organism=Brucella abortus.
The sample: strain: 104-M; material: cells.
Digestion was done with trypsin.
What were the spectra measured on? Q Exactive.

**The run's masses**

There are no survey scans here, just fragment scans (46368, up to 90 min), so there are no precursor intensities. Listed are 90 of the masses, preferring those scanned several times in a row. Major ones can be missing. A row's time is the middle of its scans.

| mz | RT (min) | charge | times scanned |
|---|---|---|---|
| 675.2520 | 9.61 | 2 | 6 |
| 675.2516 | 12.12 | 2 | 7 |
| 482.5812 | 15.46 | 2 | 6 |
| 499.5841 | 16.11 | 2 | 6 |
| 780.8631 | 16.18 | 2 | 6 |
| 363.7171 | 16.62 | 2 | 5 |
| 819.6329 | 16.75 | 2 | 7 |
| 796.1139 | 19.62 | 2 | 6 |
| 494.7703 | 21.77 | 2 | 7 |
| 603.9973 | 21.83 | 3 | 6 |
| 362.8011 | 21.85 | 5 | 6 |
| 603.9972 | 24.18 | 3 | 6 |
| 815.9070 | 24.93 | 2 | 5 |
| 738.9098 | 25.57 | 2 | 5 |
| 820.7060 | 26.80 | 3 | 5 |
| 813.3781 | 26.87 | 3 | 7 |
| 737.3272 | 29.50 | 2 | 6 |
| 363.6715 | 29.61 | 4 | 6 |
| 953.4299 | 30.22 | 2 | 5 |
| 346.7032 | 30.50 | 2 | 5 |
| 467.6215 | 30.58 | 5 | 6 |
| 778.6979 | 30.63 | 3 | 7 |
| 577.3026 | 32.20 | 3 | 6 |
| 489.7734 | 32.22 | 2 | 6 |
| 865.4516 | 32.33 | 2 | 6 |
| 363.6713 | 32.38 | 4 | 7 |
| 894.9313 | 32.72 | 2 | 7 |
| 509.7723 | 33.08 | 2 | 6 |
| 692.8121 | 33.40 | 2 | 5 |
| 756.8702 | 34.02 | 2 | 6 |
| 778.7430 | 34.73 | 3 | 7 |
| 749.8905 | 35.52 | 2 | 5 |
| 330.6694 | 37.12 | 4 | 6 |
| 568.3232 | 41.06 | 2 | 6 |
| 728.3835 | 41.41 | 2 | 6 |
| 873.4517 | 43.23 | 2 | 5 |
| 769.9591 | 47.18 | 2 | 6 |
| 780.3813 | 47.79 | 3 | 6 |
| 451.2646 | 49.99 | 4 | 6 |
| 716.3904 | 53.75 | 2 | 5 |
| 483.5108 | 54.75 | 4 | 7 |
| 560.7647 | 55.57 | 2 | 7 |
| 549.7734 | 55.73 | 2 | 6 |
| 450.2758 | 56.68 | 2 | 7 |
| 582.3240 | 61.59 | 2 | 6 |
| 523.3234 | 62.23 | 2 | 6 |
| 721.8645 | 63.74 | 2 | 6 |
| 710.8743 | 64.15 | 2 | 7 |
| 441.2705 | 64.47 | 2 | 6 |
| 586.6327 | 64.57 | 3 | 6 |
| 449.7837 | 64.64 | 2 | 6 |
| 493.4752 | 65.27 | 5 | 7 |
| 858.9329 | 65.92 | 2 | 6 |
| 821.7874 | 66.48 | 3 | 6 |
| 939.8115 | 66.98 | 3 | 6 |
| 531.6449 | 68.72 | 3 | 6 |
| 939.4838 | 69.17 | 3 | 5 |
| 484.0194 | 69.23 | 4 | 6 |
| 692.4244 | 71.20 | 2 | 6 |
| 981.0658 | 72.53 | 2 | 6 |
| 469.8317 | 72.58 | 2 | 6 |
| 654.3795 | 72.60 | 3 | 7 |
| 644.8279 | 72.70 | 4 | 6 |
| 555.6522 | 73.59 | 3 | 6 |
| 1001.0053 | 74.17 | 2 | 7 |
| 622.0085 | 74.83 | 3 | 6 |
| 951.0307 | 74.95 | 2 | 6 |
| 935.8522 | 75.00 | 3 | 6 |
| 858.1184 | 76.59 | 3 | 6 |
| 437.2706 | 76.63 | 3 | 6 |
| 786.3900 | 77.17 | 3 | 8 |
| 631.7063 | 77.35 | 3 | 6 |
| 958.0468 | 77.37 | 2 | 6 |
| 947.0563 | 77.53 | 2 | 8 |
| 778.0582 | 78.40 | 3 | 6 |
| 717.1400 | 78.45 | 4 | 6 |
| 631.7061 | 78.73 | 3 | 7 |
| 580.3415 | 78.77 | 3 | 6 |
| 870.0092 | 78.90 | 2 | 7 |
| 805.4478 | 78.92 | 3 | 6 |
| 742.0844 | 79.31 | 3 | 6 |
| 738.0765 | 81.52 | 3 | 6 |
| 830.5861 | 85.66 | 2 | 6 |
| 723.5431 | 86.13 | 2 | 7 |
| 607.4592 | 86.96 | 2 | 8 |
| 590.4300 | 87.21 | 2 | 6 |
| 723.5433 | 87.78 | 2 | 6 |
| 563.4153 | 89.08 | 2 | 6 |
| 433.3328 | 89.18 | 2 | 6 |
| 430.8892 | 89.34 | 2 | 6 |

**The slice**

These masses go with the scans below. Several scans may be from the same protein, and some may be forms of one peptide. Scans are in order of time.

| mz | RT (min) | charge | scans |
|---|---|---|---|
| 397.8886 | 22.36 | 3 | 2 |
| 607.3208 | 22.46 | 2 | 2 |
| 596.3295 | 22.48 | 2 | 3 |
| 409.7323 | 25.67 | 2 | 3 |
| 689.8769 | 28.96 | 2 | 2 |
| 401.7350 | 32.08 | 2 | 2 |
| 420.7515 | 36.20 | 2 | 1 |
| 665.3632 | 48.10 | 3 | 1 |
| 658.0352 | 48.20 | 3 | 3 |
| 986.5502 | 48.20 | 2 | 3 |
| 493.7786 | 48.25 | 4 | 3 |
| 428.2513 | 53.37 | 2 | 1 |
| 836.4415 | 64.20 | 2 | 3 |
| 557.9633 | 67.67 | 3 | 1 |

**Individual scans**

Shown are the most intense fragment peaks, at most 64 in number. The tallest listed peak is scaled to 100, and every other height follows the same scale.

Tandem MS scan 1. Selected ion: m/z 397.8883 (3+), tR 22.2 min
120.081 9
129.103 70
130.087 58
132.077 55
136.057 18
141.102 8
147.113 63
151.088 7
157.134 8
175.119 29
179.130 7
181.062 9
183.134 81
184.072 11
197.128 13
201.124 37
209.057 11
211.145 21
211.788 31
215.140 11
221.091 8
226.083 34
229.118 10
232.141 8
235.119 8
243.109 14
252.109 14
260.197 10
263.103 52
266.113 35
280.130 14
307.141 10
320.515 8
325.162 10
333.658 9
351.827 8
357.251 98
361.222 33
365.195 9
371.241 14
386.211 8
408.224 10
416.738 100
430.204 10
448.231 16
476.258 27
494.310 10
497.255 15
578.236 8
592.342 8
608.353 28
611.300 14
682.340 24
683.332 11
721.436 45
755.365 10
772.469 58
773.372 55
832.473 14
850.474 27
Peak annotations: 129.10 (y1-H2O) | 130.09 (y1-NH3) | 147.11 (y1) | 179.13 (y3²⁺) | 226.08 (b2-NH3) | 243.11 (b2) | 260.20 (y2) | 357.25 (y3) | 361.22 (y6²⁺) | 365.20 (int(LNH)) | 416.74 (y7-H2O²⁺) | 494.31 (y4) | 608.35 (y5) | 721.44 (y6) | 832.47 (y7-H2O) | 850.47 (y7)
Peptide: NQVELNHPIK
Estimated confidence: 99%
Could also be: n/a
Protein: Large ribosomal subunit protein bL9 (rplI, Q57ER5)

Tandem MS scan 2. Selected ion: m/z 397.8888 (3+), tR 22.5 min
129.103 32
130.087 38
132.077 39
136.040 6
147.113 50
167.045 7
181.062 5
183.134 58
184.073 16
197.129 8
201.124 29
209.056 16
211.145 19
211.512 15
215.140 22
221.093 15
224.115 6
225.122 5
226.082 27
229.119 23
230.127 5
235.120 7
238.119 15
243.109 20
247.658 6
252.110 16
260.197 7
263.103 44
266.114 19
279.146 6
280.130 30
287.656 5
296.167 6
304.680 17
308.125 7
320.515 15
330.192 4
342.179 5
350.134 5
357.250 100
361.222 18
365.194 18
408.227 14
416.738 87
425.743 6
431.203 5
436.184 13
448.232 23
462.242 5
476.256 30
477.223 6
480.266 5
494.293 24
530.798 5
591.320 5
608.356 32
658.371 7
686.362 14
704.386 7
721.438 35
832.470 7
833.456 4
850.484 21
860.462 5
Same precursor as scan 1 and at about the same time. The peaks in common include that scan's b2, y1, y2, y3, y5, y6, y6²⁺ and y7.
Peak annotations: 129.10 (y1-H2O) | 130.09 (y1-NH3) | 147.11 (y1) | 201.12 (int(VE-CO)) | 211.15 (int(PI)) | 224.12 (int(NH-CO)) | 226.08 (b2-NH3) | 229.12 (int(VE)) | 235.12 (int(HP)) | 243.11 (b2) | 247.66 (y4²⁺) | 252.11 (int(NH)) | 260.20 (y2) | 296.17 (y5-NH3²⁺) | 304.68 (y5²⁺) | 342.18 (b3) | 357.25 (y3) | 361.22 (y6²⁺) | 365.19 (int(LNH)) | 416.74 (y7-H2O²⁺) | 425.74 (y7²⁺) | 530.80 (y9-NH3²⁺) | 591.32 (y5-NH3) | 608.36 (y5) | 721.44 (y6) | 832.47 (y7-H2O) | 833.46 (y7-NH3) | 850.48 (y7)
Peptide: NQVELNHPIK
Estimated confidence: 99%
Could also be: n/a
Protein: Large ribosomal subunit protein bL9 (rplI, Q57ER5)

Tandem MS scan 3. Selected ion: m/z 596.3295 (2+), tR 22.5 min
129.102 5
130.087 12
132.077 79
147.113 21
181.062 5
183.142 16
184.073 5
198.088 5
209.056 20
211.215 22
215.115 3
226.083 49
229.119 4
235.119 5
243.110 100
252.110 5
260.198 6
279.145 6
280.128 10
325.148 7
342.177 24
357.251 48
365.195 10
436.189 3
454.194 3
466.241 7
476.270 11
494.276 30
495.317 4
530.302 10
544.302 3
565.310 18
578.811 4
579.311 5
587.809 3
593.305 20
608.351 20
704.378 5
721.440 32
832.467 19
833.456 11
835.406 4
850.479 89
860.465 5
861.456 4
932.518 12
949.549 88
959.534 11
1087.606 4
The same neutral mass as scan 2, at another charge and at about the same time. Recurring here: scan 2's b2, b3, y1, y2, y3, y5, y6 and y7.
Peak annotations: 129.10 (y1-H2O) | 130.09 (y1-NH3) | 147.11 (y1) | 215.12 (a2) | 226.08 (b2-NH3) | 229.12 (int(VE)) | 235.12 (int(HP)) | 243.11 (b2) | 252.11 (int(NH)) | 260.20 (y2) | 325.15 (b3-NH3) | 342.18 (b3) | 357.25 (y3) | 365.20 (int(LNH)) | 454.19 (b4-NH3) | 530.30 (y9-H2O²⁺) | 587.81 (precursor-NH3²⁺) | 608.35 (y5) | 721.44 (y6) | 832.47 (y7-H2O) | 833.46 (y7-NH3) | 835.41 (b7) | 850.48 (y7) | 932.52 (y8-NH3) | 949.55 (y8)
Peptide: NQVELNHPIK
Estimated confidence: 99%
Could also be: n/a
Protein: Large ribosomal subunit protein bL9 (rplI, Q57ER5)

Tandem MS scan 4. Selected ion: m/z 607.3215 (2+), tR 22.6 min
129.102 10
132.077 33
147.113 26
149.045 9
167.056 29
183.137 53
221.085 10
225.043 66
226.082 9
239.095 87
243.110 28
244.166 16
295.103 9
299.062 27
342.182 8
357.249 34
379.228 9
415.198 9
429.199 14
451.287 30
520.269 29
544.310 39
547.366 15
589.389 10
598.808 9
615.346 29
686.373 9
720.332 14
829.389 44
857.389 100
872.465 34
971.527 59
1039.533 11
Against scan 2, the neutral mass is about 21.98 Da heavier. Shared peaks include that scan's b2, b3, y1 and y3. Shifted by that mass: that scan's y7 to 872.47.
Peak annotations: 129.10 (y1-H2O) | 147.11 (y1) | 226.08 (b2-NH3) | 243.11 (b2) | 342.18 (b3) | 357.25 (y3) | 429.20 (b7²⁺) | 598.81 (precursor-NH3²⁺) | 720.33 (b6) | 857.39 (b7) | 872.47 (y7) | 971.53 (y8)
Peptide: NQVELNHPIK and a sodium ion in place of a proton (+21.982 Da), position not fixed by the fragments
Estimated confidence: 90%
Could also be: n/a
Protein: Large ribosomal subunit protein bL9 (rplI, Q57ER5)

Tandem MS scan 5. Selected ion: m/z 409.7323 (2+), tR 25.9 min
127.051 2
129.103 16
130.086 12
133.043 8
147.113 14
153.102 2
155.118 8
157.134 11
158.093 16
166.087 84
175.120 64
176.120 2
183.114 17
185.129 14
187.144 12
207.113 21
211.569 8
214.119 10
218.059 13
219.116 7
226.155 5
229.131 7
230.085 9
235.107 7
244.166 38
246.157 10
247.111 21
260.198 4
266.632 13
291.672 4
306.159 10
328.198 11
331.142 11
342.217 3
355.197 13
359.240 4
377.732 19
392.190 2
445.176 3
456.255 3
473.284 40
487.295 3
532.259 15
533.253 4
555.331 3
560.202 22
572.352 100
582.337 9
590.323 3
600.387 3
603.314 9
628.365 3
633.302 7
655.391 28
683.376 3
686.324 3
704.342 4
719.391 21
Peak annotations: 158.09 (y1-NH3) | 175.12 (y1) | 176.12 (y1 isotope) | 183.11 (b2-CH4SO) | 219.12 (a2) | 229.13 (y2-NH3) | 246.16 (y2) | 247.11 (b2) | 342.22 (y3-NH3) | 359.24 (y3) | 377.73 (precursor-CH4SO²⁺) | 456.26 (y4-NH3) | 473.28 (y4) | 555.33 (y5-NH3) | 572.35 (y5) | 655.39 (y6-CH4SO) | 719.39 (y6)
Peptide: VM[Oxidation]VNIAR
Estimated confidence: 99%
Could also be: n/a
Protein: Large ribosomal subunit protein bL9 (rplI, Q57ER5)

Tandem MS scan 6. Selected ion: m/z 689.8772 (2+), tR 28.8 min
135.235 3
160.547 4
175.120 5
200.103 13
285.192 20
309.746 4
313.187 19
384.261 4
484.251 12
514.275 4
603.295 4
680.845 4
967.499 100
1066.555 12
Peak annotations: 175.12 (y1) | 200.10 (b3) | 285.19 (a4) | 313.19 (b4) | 484.25 (y8²⁺) | 514.28 (y4) | 967.50 (y8)
Peptide: AAGLVPEQVHTTR
Estimated confidence: 90%
Could also be: n/a
Protein: DUF1489 family protein (BruAb1_1180, Q57CW5)

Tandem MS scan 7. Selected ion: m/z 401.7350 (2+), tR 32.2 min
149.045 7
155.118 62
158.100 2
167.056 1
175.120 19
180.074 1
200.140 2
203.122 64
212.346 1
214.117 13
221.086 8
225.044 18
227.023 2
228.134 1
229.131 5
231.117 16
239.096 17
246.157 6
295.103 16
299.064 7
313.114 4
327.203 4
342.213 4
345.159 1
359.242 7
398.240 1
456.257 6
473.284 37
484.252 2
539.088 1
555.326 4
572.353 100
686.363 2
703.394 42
Against scan 5, this peptide measures about 15.99 Da lighter. Shared peaks include scan 5's y1, y2, y3, y4 and y5. Shifted by that mass: scan 5's b2 to 231.12, y6 to 703.39.
Peak annotations: 175.12 (y1) | 200.14 (int(NI-CO)) | 203.12 (a2) | 228.13 (int(NI)) | 229.13 (y2-NH3) | 231.12 (b2) | 246.16 (y2) | 327.20 (int(VNI)) | 342.21 (y3-NH3) | 345.16 (int(MVN)) | 359.24 (y3) | 398.24 (int(VNIA)) | 456.26 (y4-NH3) | 473.28 (y4) | 555.33 (y5-NH3) | 572.35 (y5) | 686.36 (y6-NH3) | 703.39 (y6)
Peptide: VMVNIAR
Estimated confidence: 99%
Could also be: n/a
Protein: Large ribosomal subunit protein bL9 (rplI, Q57ER5)

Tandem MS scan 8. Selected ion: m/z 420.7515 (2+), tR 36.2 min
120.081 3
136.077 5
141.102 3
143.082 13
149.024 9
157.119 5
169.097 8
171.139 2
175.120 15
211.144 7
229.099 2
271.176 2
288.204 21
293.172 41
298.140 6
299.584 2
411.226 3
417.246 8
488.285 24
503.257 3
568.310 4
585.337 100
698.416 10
Peak annotations: 141.10 (int(PA-CO)) | 143.08 (b2) | 169.10 (int(PA)) | 175.12 (y1) | 211.14 (int(LP)) | 271.18 (y2-NH3) | 288.20 (y2) | 293.17 (y5²⁺) | 298.14 (int(PAE)) | 411.23 (int(LPAE)) | 417.25 (y3) | 488.29 (y4) | 568.31 (y5-NH3) | 585.34 (y5) | 698.42 (y6)
Peptide: AALPAELR
Estimated confidence: 99%
Could also be: n/a
Protein: DUF1489 family protein (BruAb1_1180, Q57CW5)

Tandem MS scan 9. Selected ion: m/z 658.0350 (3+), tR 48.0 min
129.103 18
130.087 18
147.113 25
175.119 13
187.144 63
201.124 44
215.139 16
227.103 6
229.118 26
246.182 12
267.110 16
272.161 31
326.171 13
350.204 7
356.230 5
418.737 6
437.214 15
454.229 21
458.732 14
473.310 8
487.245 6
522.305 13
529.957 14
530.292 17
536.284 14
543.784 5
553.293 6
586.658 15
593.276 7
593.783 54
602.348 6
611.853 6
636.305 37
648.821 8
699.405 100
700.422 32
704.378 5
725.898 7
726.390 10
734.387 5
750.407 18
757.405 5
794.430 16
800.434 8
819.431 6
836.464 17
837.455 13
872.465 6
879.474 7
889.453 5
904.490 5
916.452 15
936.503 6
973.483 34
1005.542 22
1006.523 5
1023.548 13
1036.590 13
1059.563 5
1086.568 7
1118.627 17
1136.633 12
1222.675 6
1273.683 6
Peak annotations: 129.10 (y1-H2O) | 130.09 (y1-NH3) | 147.11 (y1) | 187.14 (a2) | 201.12 (int(SL)) | 215.14 (b2) | 227.10 (int(PE)) | 229.12 (int(EV)) | 246.18 (y2) | 267.11 (int(HE)) | 272.16 (b3) | 326.17 (int(PEV)) | 350.20 (y6²⁺) | 356.23 (y3-H2O) | 418.74 (y7²⁺) | 437.21 (int(GLHE)) | 454.23 (int(PEVQ)) | 473.31 (y4) | 522.31 (b5) | 586.66 (y16³⁺) | 602.35 (y5) | 611.85 (y11²⁺) | 699.41 (y6) | 725.90 (y13²⁺) | 750.41 (b7) | 794.43 (y14²⁺) | 819.43 (b8-H2O) | 836.46 (y7) | 837.46 (b8) | 879.47 (y16²⁺) | 904.49 (b17-H2O²⁺) | 936.50 (b9) | 1005.54 (b10-H2O) | 1023.55 (b10) | 1036.59 (y9) | 1118.63 (b11-H2O) | 1136.63 (b11) | 1222.68 (y11) | 1273.68 (b12)
Peptide: TIGLHEVSVSLHPEVQVK
Estimated confidence: 99%
Could also be: n/a
Protein: Large ribosomal subunit protein bL9 (rplI, Q57ER5)

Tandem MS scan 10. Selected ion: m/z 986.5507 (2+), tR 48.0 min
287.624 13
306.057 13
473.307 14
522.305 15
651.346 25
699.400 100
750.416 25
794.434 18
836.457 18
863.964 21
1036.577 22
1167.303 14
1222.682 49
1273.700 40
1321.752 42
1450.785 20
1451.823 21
The same neutral mass as scan 9, in a different charge state and at about the same time. Recurring here: scan 9's b7, b12, y4, y6, y7, y9, y11 and y14²⁺.
Peak annotations: 473.31 (y4) | 522.31 (b5) | 651.35 (b6) | 699.40 (y6) | 750.42 (b7) | 794.43 (y14²⁺) | 836.46 (y7) | 863.96 (b16²⁺) | 1036.58 (y9) | 1222.68 (y11) | 1273.70 (b12) | 1321.75 (y12) | 1450.79 (y13)
Peptide: TIGLHEVSVSLHPEVQVK
Estimated confidence: 99%
Could also be: n/a
Protein: Large ribosomal subunit protein bL9 (rplI, Q57ER5)

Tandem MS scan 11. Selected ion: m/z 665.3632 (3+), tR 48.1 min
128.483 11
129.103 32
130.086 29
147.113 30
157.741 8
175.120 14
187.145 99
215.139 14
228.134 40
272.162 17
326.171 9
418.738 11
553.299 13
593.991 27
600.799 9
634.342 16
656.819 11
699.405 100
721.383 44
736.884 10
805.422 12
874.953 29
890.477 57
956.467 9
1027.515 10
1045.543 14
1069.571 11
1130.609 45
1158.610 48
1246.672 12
Relative to scan 10, the neutral mass is about 21.98 Da heavier. Recurring here: that scan's y6. Moved by the same mass, divided by the ion's charge: that scan's b16²⁺ to 874.95, y14²⁺ to 805.42.
Peak annotations: 129.10 (y1-H2O) | 130.09 (y1-NH3) | 147.11 (y1) | 187.15 (a2) | 215.14 (b2) | 228.13 (int(VQ)) | 272.16 (b3) | 326.17 (int(PEV)) | 418.74 (y7²⁺) | 553.30 (int(PEVQV)) | 699.41 (y6) | 736.88 (y13²⁺) | 805.42 (y14²⁺) | 874.95 (b16²⁺) | 890.48 (y16²⁺) | 1027.52 (b10-H2O) | 1045.54 (b10) | 1158.61 (b11)
Peptide: TIGLHEVSVSLHPEVQVK and a sodium ion in place of a proton (+21.982 Da), position not fixed by the fragments
Estimated confidence: 90%
Could also be: n/a
Protein: Large ribosomal subunit protein bL9 (rplI, Q57ER5)

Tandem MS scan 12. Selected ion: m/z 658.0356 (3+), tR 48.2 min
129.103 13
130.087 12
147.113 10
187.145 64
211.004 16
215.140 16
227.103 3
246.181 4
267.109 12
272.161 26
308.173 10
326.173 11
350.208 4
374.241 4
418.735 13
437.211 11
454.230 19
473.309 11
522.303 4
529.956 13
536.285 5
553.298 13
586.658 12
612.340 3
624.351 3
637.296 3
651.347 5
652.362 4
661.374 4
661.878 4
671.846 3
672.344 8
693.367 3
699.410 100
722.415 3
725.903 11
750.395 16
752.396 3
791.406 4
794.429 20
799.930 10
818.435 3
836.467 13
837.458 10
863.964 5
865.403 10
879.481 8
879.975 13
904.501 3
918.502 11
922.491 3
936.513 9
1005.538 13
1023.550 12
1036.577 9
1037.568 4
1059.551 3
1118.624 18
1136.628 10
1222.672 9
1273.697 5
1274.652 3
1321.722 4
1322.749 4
Same precursor as scan 9 and at about the same time. The peaks in common include that scan's y7, y7²⁺, y9, y11, y13²⁺, y14²⁺, y16²⁺ and y16³⁺.
Peak annotations: 129.10 (y1-H2O) | 130.09 (y1-NH3) | 147.11 (y1) | 187.15 (a2) | 215.14 (b2) | 227.10 (int(PE)) | 246.18 (y2) | 267.11 (int(HE)) | 272.16 (b3) | 308.17 (int(GLH)) | 326.17 (b6²⁺) | 350.21 (y6²⁺) | 374.24 (y3) | 418.74 (y7²⁺) | 437.21 (int(GLHE)) | 454.23 (int(PEVQ)) | 473.31 (y4) | 522.30 (b5) | 553.30 (int(PEVQV)) | 586.66 (y16³⁺) | 624.35 (y17³⁺) | 651.35 (b6) | 652.36 (precursor-NH3³⁺) | 661.37 (y12²⁺) | 661.88 (y12²⁺ isotope) | 699.41 (y6) | 725.90 (y13²⁺) | 750.40 (b14²⁺) | 794.43 (y14²⁺) | 799.93 (b15²⁺) | 836.47 (y7) | 837.46 (b8) | 863.96 (b16²⁺) | 879.48 (y16²⁺) | 879.98 (y16²⁺ isotope) | 904.50 (b17-H2O²⁺) | 918.50 (b9-H2O) | 936.51 (b9) | 1005.54 (b10-H2O) | 1023.55 (b10) | 1036.58 (y9) | 1118.62 (b11-H2O) | 1136.63 (b11) | 1222.67 (y11) | 1273.70 (b12)
Peptide: TIGLHEVSVSLHPEVQVK
Estimated confidence: 99%
Could also be: n/a
Protein: Large ribosomal subunit protein bL9 (rplI, Q57ER5)

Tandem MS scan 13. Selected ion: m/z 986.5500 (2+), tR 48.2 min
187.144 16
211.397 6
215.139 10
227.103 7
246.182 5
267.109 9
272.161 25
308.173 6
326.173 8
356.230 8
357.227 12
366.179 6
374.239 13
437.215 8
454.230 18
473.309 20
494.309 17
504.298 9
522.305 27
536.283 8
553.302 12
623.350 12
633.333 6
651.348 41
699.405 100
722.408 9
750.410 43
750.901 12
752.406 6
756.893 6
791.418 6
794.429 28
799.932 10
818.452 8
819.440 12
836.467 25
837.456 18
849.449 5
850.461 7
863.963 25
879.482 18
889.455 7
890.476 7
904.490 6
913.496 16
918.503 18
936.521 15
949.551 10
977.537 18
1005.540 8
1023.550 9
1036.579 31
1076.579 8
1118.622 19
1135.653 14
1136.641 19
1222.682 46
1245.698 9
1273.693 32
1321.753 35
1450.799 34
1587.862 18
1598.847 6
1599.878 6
Same neutral mass as scan 12, in a different charge state and at about the same time. The peaks in common include that scan's y3, y4, y6, y7, y9, y11, y14²⁺ and y16²⁺.
Peak annotations: 187.14 (a2) | 215.14 (b2) | 227.10 (int(PE)) | 246.18 (y2) | 267.11 (int(HE)) | 272.16 (b3) | 308.17 (int(GLH)) | 326.17 (int(PEV)) | 356.23 (y3-H2O) | 366.18 (int(HEV)) | 374.24 (y3) | 437.22 (int(GLHE)) | 454.23 (int(PEVQ)) | 473.31 (y4) | 494.31 (a5) | 504.30 (b5-H2O) | 522.31 (b5) | 553.30 (int(PEVQV)) | 623.35 (a6) | 633.33 (b6-H2O) | 651.35 (b6) | 699.41 (y6) | 750.41 (b7) | 794.43 (y14²⁺) | 799.93 (b15²⁺) | 818.45 (y7-H2O) | 819.44 (b8-H2O) | 836.47 (y7) | 837.46 (b8) | 863.96 (b16²⁺) | 879.48 (y16²⁺) | 904.49 (b17-H2O²⁺) | 913.50 (b17²⁺) | 918.50 (b9-H2O) | 936.52 (b9) | 949.55 (y8) | 977.54 (precursor-H2O²⁺) | 1005.54 (b10-H2O) | 1023.55 (b10) | 1036.58 (y9) | 1118.62 (b11-H2O) | 1135.65 (y10) | 1136.64 (b11) | 1222.68 (y11) | 1245.70 (a12) | 1273.69 (b12) | 1321.75 (y12) | 1450.80 (y13) | 1587.86 (y14) | 1598.85 (b15)
Peptide: TIGLHEVSVSLHPEVQVK
Estimated confidence: 99%
Could also be: n/a
Protein: Large ribosomal subunit protein bL9 (rplI, Q57ER5)

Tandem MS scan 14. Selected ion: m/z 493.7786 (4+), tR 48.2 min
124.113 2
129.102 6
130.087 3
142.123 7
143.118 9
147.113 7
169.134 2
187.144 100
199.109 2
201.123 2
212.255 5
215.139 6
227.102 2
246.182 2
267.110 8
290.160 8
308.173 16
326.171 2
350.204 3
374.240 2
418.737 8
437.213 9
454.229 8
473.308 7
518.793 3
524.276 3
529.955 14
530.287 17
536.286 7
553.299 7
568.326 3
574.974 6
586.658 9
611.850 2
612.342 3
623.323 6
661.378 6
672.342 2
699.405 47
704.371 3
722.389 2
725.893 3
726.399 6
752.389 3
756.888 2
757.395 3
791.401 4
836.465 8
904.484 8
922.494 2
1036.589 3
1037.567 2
The same neutral mass as scan 13, at another charge and at about the same time. Shared peaks include scan 13's b2, y2, y3, y4, y6, y7 and y9.
Peak annotations: 129.10 (y1-H2O) | 130.09 (y1-NH3) | 147.11 (y1) | 187.14 (a2) | 199.11 (int(PE-CO)) | 201.12 (int(SL)) | 215.14 (b2) | 227.10 (int(PE)) | 246.18 (y2) | 267.11 (int(HE)) | 308.17 (int(GLH)) | 326.17 (int(PEV)) | 350.20 (y6²⁺) | 374.24 (y3) | 418.74 (y7²⁺) | 437.21 (int(GLHE)) | 454.23 (int(PEVQ)) | 473.31 (y4) | 518.79 (y9²⁺) | 529.96 (y14³⁺) | 530.29 (y14³⁺ isotope) | 553.30 (int(PEVQV)) | 568.33 (y10²⁺) | 586.66 (y16³⁺) | 611.85 (y11²⁺) | 661.38 (y12²⁺) | 699.41 (y6) | 725.89 (y13²⁺) | 836.47 (y7) | 904.48 (b17-H2O²⁺) | 1036.59 (y9)
Peptide: TIGLHEVSVSLHPEVQVK
Estimated confidence: 99%
Could also be: n/a
Protein: Large ribosomal subunit protein bL9 (rplI, Q57ER5)

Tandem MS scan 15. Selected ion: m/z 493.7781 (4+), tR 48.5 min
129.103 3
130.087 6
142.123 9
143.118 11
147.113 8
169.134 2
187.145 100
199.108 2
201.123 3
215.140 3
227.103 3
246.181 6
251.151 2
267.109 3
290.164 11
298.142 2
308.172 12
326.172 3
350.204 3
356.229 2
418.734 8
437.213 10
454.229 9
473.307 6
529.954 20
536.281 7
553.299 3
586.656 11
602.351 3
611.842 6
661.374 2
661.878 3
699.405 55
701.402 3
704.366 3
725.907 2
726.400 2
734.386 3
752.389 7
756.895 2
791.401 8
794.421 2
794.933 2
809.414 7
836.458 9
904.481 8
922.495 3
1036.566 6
Same neutral mass as scan 9, at another charge. Recurring here: that scan's y6, y6²⁺, y7, y7²⁺, y11²⁺, y13²⁺, y14²⁺ and y16³⁺.
Peak annotations: 129.10 (y1-H2O) | 130.09 (y1-NH3) | 147.11 (y1) | 187.15 (a2) | 199.11 (int(PE-CO)) | 201.12 (int(SL)) | 215.14 (b2) | 227.10 (int(PE)) | 246.18 (y2) | 251.15 (int(LH)) | 267.11 (int(HE)) | 308.17 (int(GLH)) | 326.17 (b6²⁺) | 350.20 (y6²⁺) | 356.23 (y3-H2O) | 418.73 (y7²⁺) | 437.21 (int(GLHE)) | 454.23 (int(PEVQ)) | 473.31 (y4) | 529.95 (y14³⁺) | 553.30 (int(PEVQV)) | 586.66 (y16³⁺) | 602.35 (y5) | 611.84 (y11²⁺) | 661.37 (y12²⁺) | 661.88 (y12²⁺ isotope) | 699.41 (y6) | 725.91 (y13²⁺) | 794.42 (y14²⁺) | 836.46 (y7) | 904.48 (b17-H2O²⁺) | 1036.57 (y9)
Peptide: TIGLHEVSVSLHPEVQVK
Estimated confidence: 99%
Could also be: n/a
Protein: Large ribosomal subunit protein bL9 (rplI, Q57ER5)

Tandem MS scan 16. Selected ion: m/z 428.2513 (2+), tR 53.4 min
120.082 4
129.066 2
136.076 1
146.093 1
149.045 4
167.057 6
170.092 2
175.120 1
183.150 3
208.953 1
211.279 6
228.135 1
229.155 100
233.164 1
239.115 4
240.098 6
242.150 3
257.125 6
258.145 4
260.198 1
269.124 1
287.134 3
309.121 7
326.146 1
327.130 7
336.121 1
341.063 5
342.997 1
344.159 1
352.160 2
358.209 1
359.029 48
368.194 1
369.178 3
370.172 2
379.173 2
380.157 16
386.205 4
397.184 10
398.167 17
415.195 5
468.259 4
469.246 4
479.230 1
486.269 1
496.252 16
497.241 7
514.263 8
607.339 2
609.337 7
Peak annotations: no ion series assigned
Peptide: no confident match

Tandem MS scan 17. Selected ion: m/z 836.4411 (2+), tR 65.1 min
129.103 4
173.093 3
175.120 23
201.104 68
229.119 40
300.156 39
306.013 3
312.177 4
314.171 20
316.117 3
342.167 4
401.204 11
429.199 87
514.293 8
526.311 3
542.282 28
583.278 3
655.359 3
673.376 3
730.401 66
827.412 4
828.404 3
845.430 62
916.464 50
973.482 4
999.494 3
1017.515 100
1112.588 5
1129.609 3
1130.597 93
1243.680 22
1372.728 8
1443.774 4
Peak annotations: 173.09 (int(TA)) | 175.12 (y1) | 229.12 (b2) | 300.16 (b3) | 312.18 (y2) | 314.17 (int(IAE)) | 401.20 (a4) | 429.20 (b4) | 526.31 (y4) | 542.28 (b5) | 673.38 (y5) | 730.40 (y6) | 827.41 (y7-H2O) | 828.40 (y7-NH3) | 845.43 (y7) | 916.46 (y8) | 999.49 (b10) | 1017.52 (y9) | 1112.59 (y10-H2O) | 1130.60 (y10) | 1243.68 (y11) | 1372.73 (y12) | 1443.77 (y13)
Peptide: DIAEIITAN[Deamidated]GFTLHR
Estimated confidence: 99%
Could also be: n/a
Protein: Large ribosomal subunit protein bL9 (rplI, Q57ER5)

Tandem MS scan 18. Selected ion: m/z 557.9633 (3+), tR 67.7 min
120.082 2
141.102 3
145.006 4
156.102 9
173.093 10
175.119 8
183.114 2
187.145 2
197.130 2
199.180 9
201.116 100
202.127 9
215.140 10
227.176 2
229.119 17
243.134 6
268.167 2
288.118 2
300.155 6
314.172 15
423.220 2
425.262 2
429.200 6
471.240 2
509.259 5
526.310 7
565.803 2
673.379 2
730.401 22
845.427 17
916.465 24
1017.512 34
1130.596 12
Same neutral mass as scan 17, at another charge, but 3 min later. The peaks in common include scan 17's y1, y4, y5, y6, y7, y8, y9 and y10.
Peak annotations: 120.08 (immonium F) | 173.09 (int(TA)) | 175.12 (y1) | 187.15 (int(IT-CO)) | 197.13 (int(IT-H2O)) | 199.18 (int(II-CO)) | 215.14 (int(IT)) | 227.18 (int(II)) | 229.12 (b2) | 243.13 (int(EI)) | 288.12 (int(TAN[Deamidated])) | 300.16 (b3) | 314.17 (int(IAE)) | 423.22 (y7²⁺) | 425.26 (y3) | 429.20 (b4) | 509.26 (y9²⁺) | 526.31 (y4) | 565.80 (y10²⁺) | 673.38 (y5) | 730.40 (y6) | 845.43 (y7) | 916.47 (y8) | 1017.51 (y9) | 1130.60 (y10)
Peptide: DIAEIITAN[Deamidated]GFTLHR
Estimated confidence: 99%
Could also be: n/a
Protein: Large ribosomal subunit protein bL9 (rplI, Q57ER5)

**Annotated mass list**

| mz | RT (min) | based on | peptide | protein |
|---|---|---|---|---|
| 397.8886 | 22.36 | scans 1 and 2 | NQVELNHPIK | rplI |
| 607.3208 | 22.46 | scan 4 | NQVELNHPIK with a sodium ion in place of a proton (+21.982 Da) (unlocalised) | rplI |
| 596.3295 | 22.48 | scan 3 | NQVELNHPIK | rplI |
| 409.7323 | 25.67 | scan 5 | VM[Oxidation]VNIAR | rplI |
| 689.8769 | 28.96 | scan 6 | AAGLVPEQVHTTR | DUF1489 family protein (Q57CW5) |
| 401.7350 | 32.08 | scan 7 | VMVNIAR | rplI |
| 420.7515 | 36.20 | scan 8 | AALPAELR | DUF1489 family protein (Q57CW5) |
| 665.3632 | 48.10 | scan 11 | TIGLHEVSVSLHPEVQVK and a sodium ion in place of a proton (+21.982 Da), position not fixed by the fragments | rplI |
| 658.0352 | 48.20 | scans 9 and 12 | TIGLHEVSVSLHPEVQVK | rplI |
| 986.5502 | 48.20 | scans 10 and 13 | TIGLHEVSVSLHPEVQVK | rplI |
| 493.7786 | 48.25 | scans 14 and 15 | TIGLHEVSVSLHPEVQVK | rplI |
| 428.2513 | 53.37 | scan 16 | unknown | - |
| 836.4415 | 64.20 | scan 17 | DIAEIITAN[Deamidated]GFTLHR | rplI |
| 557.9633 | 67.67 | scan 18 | DIAEIITAN[Deamidated]GFTLHR | rplI |

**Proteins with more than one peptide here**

- Scans 1, 2, 3, 4, 5, 7, 9, 10, 11, 12, 13, 14, 15, 17 and 18: 4 peptides of Large ribosomal subunit protein bL9 (rplI, Q57ER5). These scans cover residues 97-146 of its 189 residues.
- Scans 6 and 8: 2 peptides of DUF1489 family protein (BruAb1_1180, Q57CW5). These scans cover residues 31-43 and 129-136 of its 145 residues.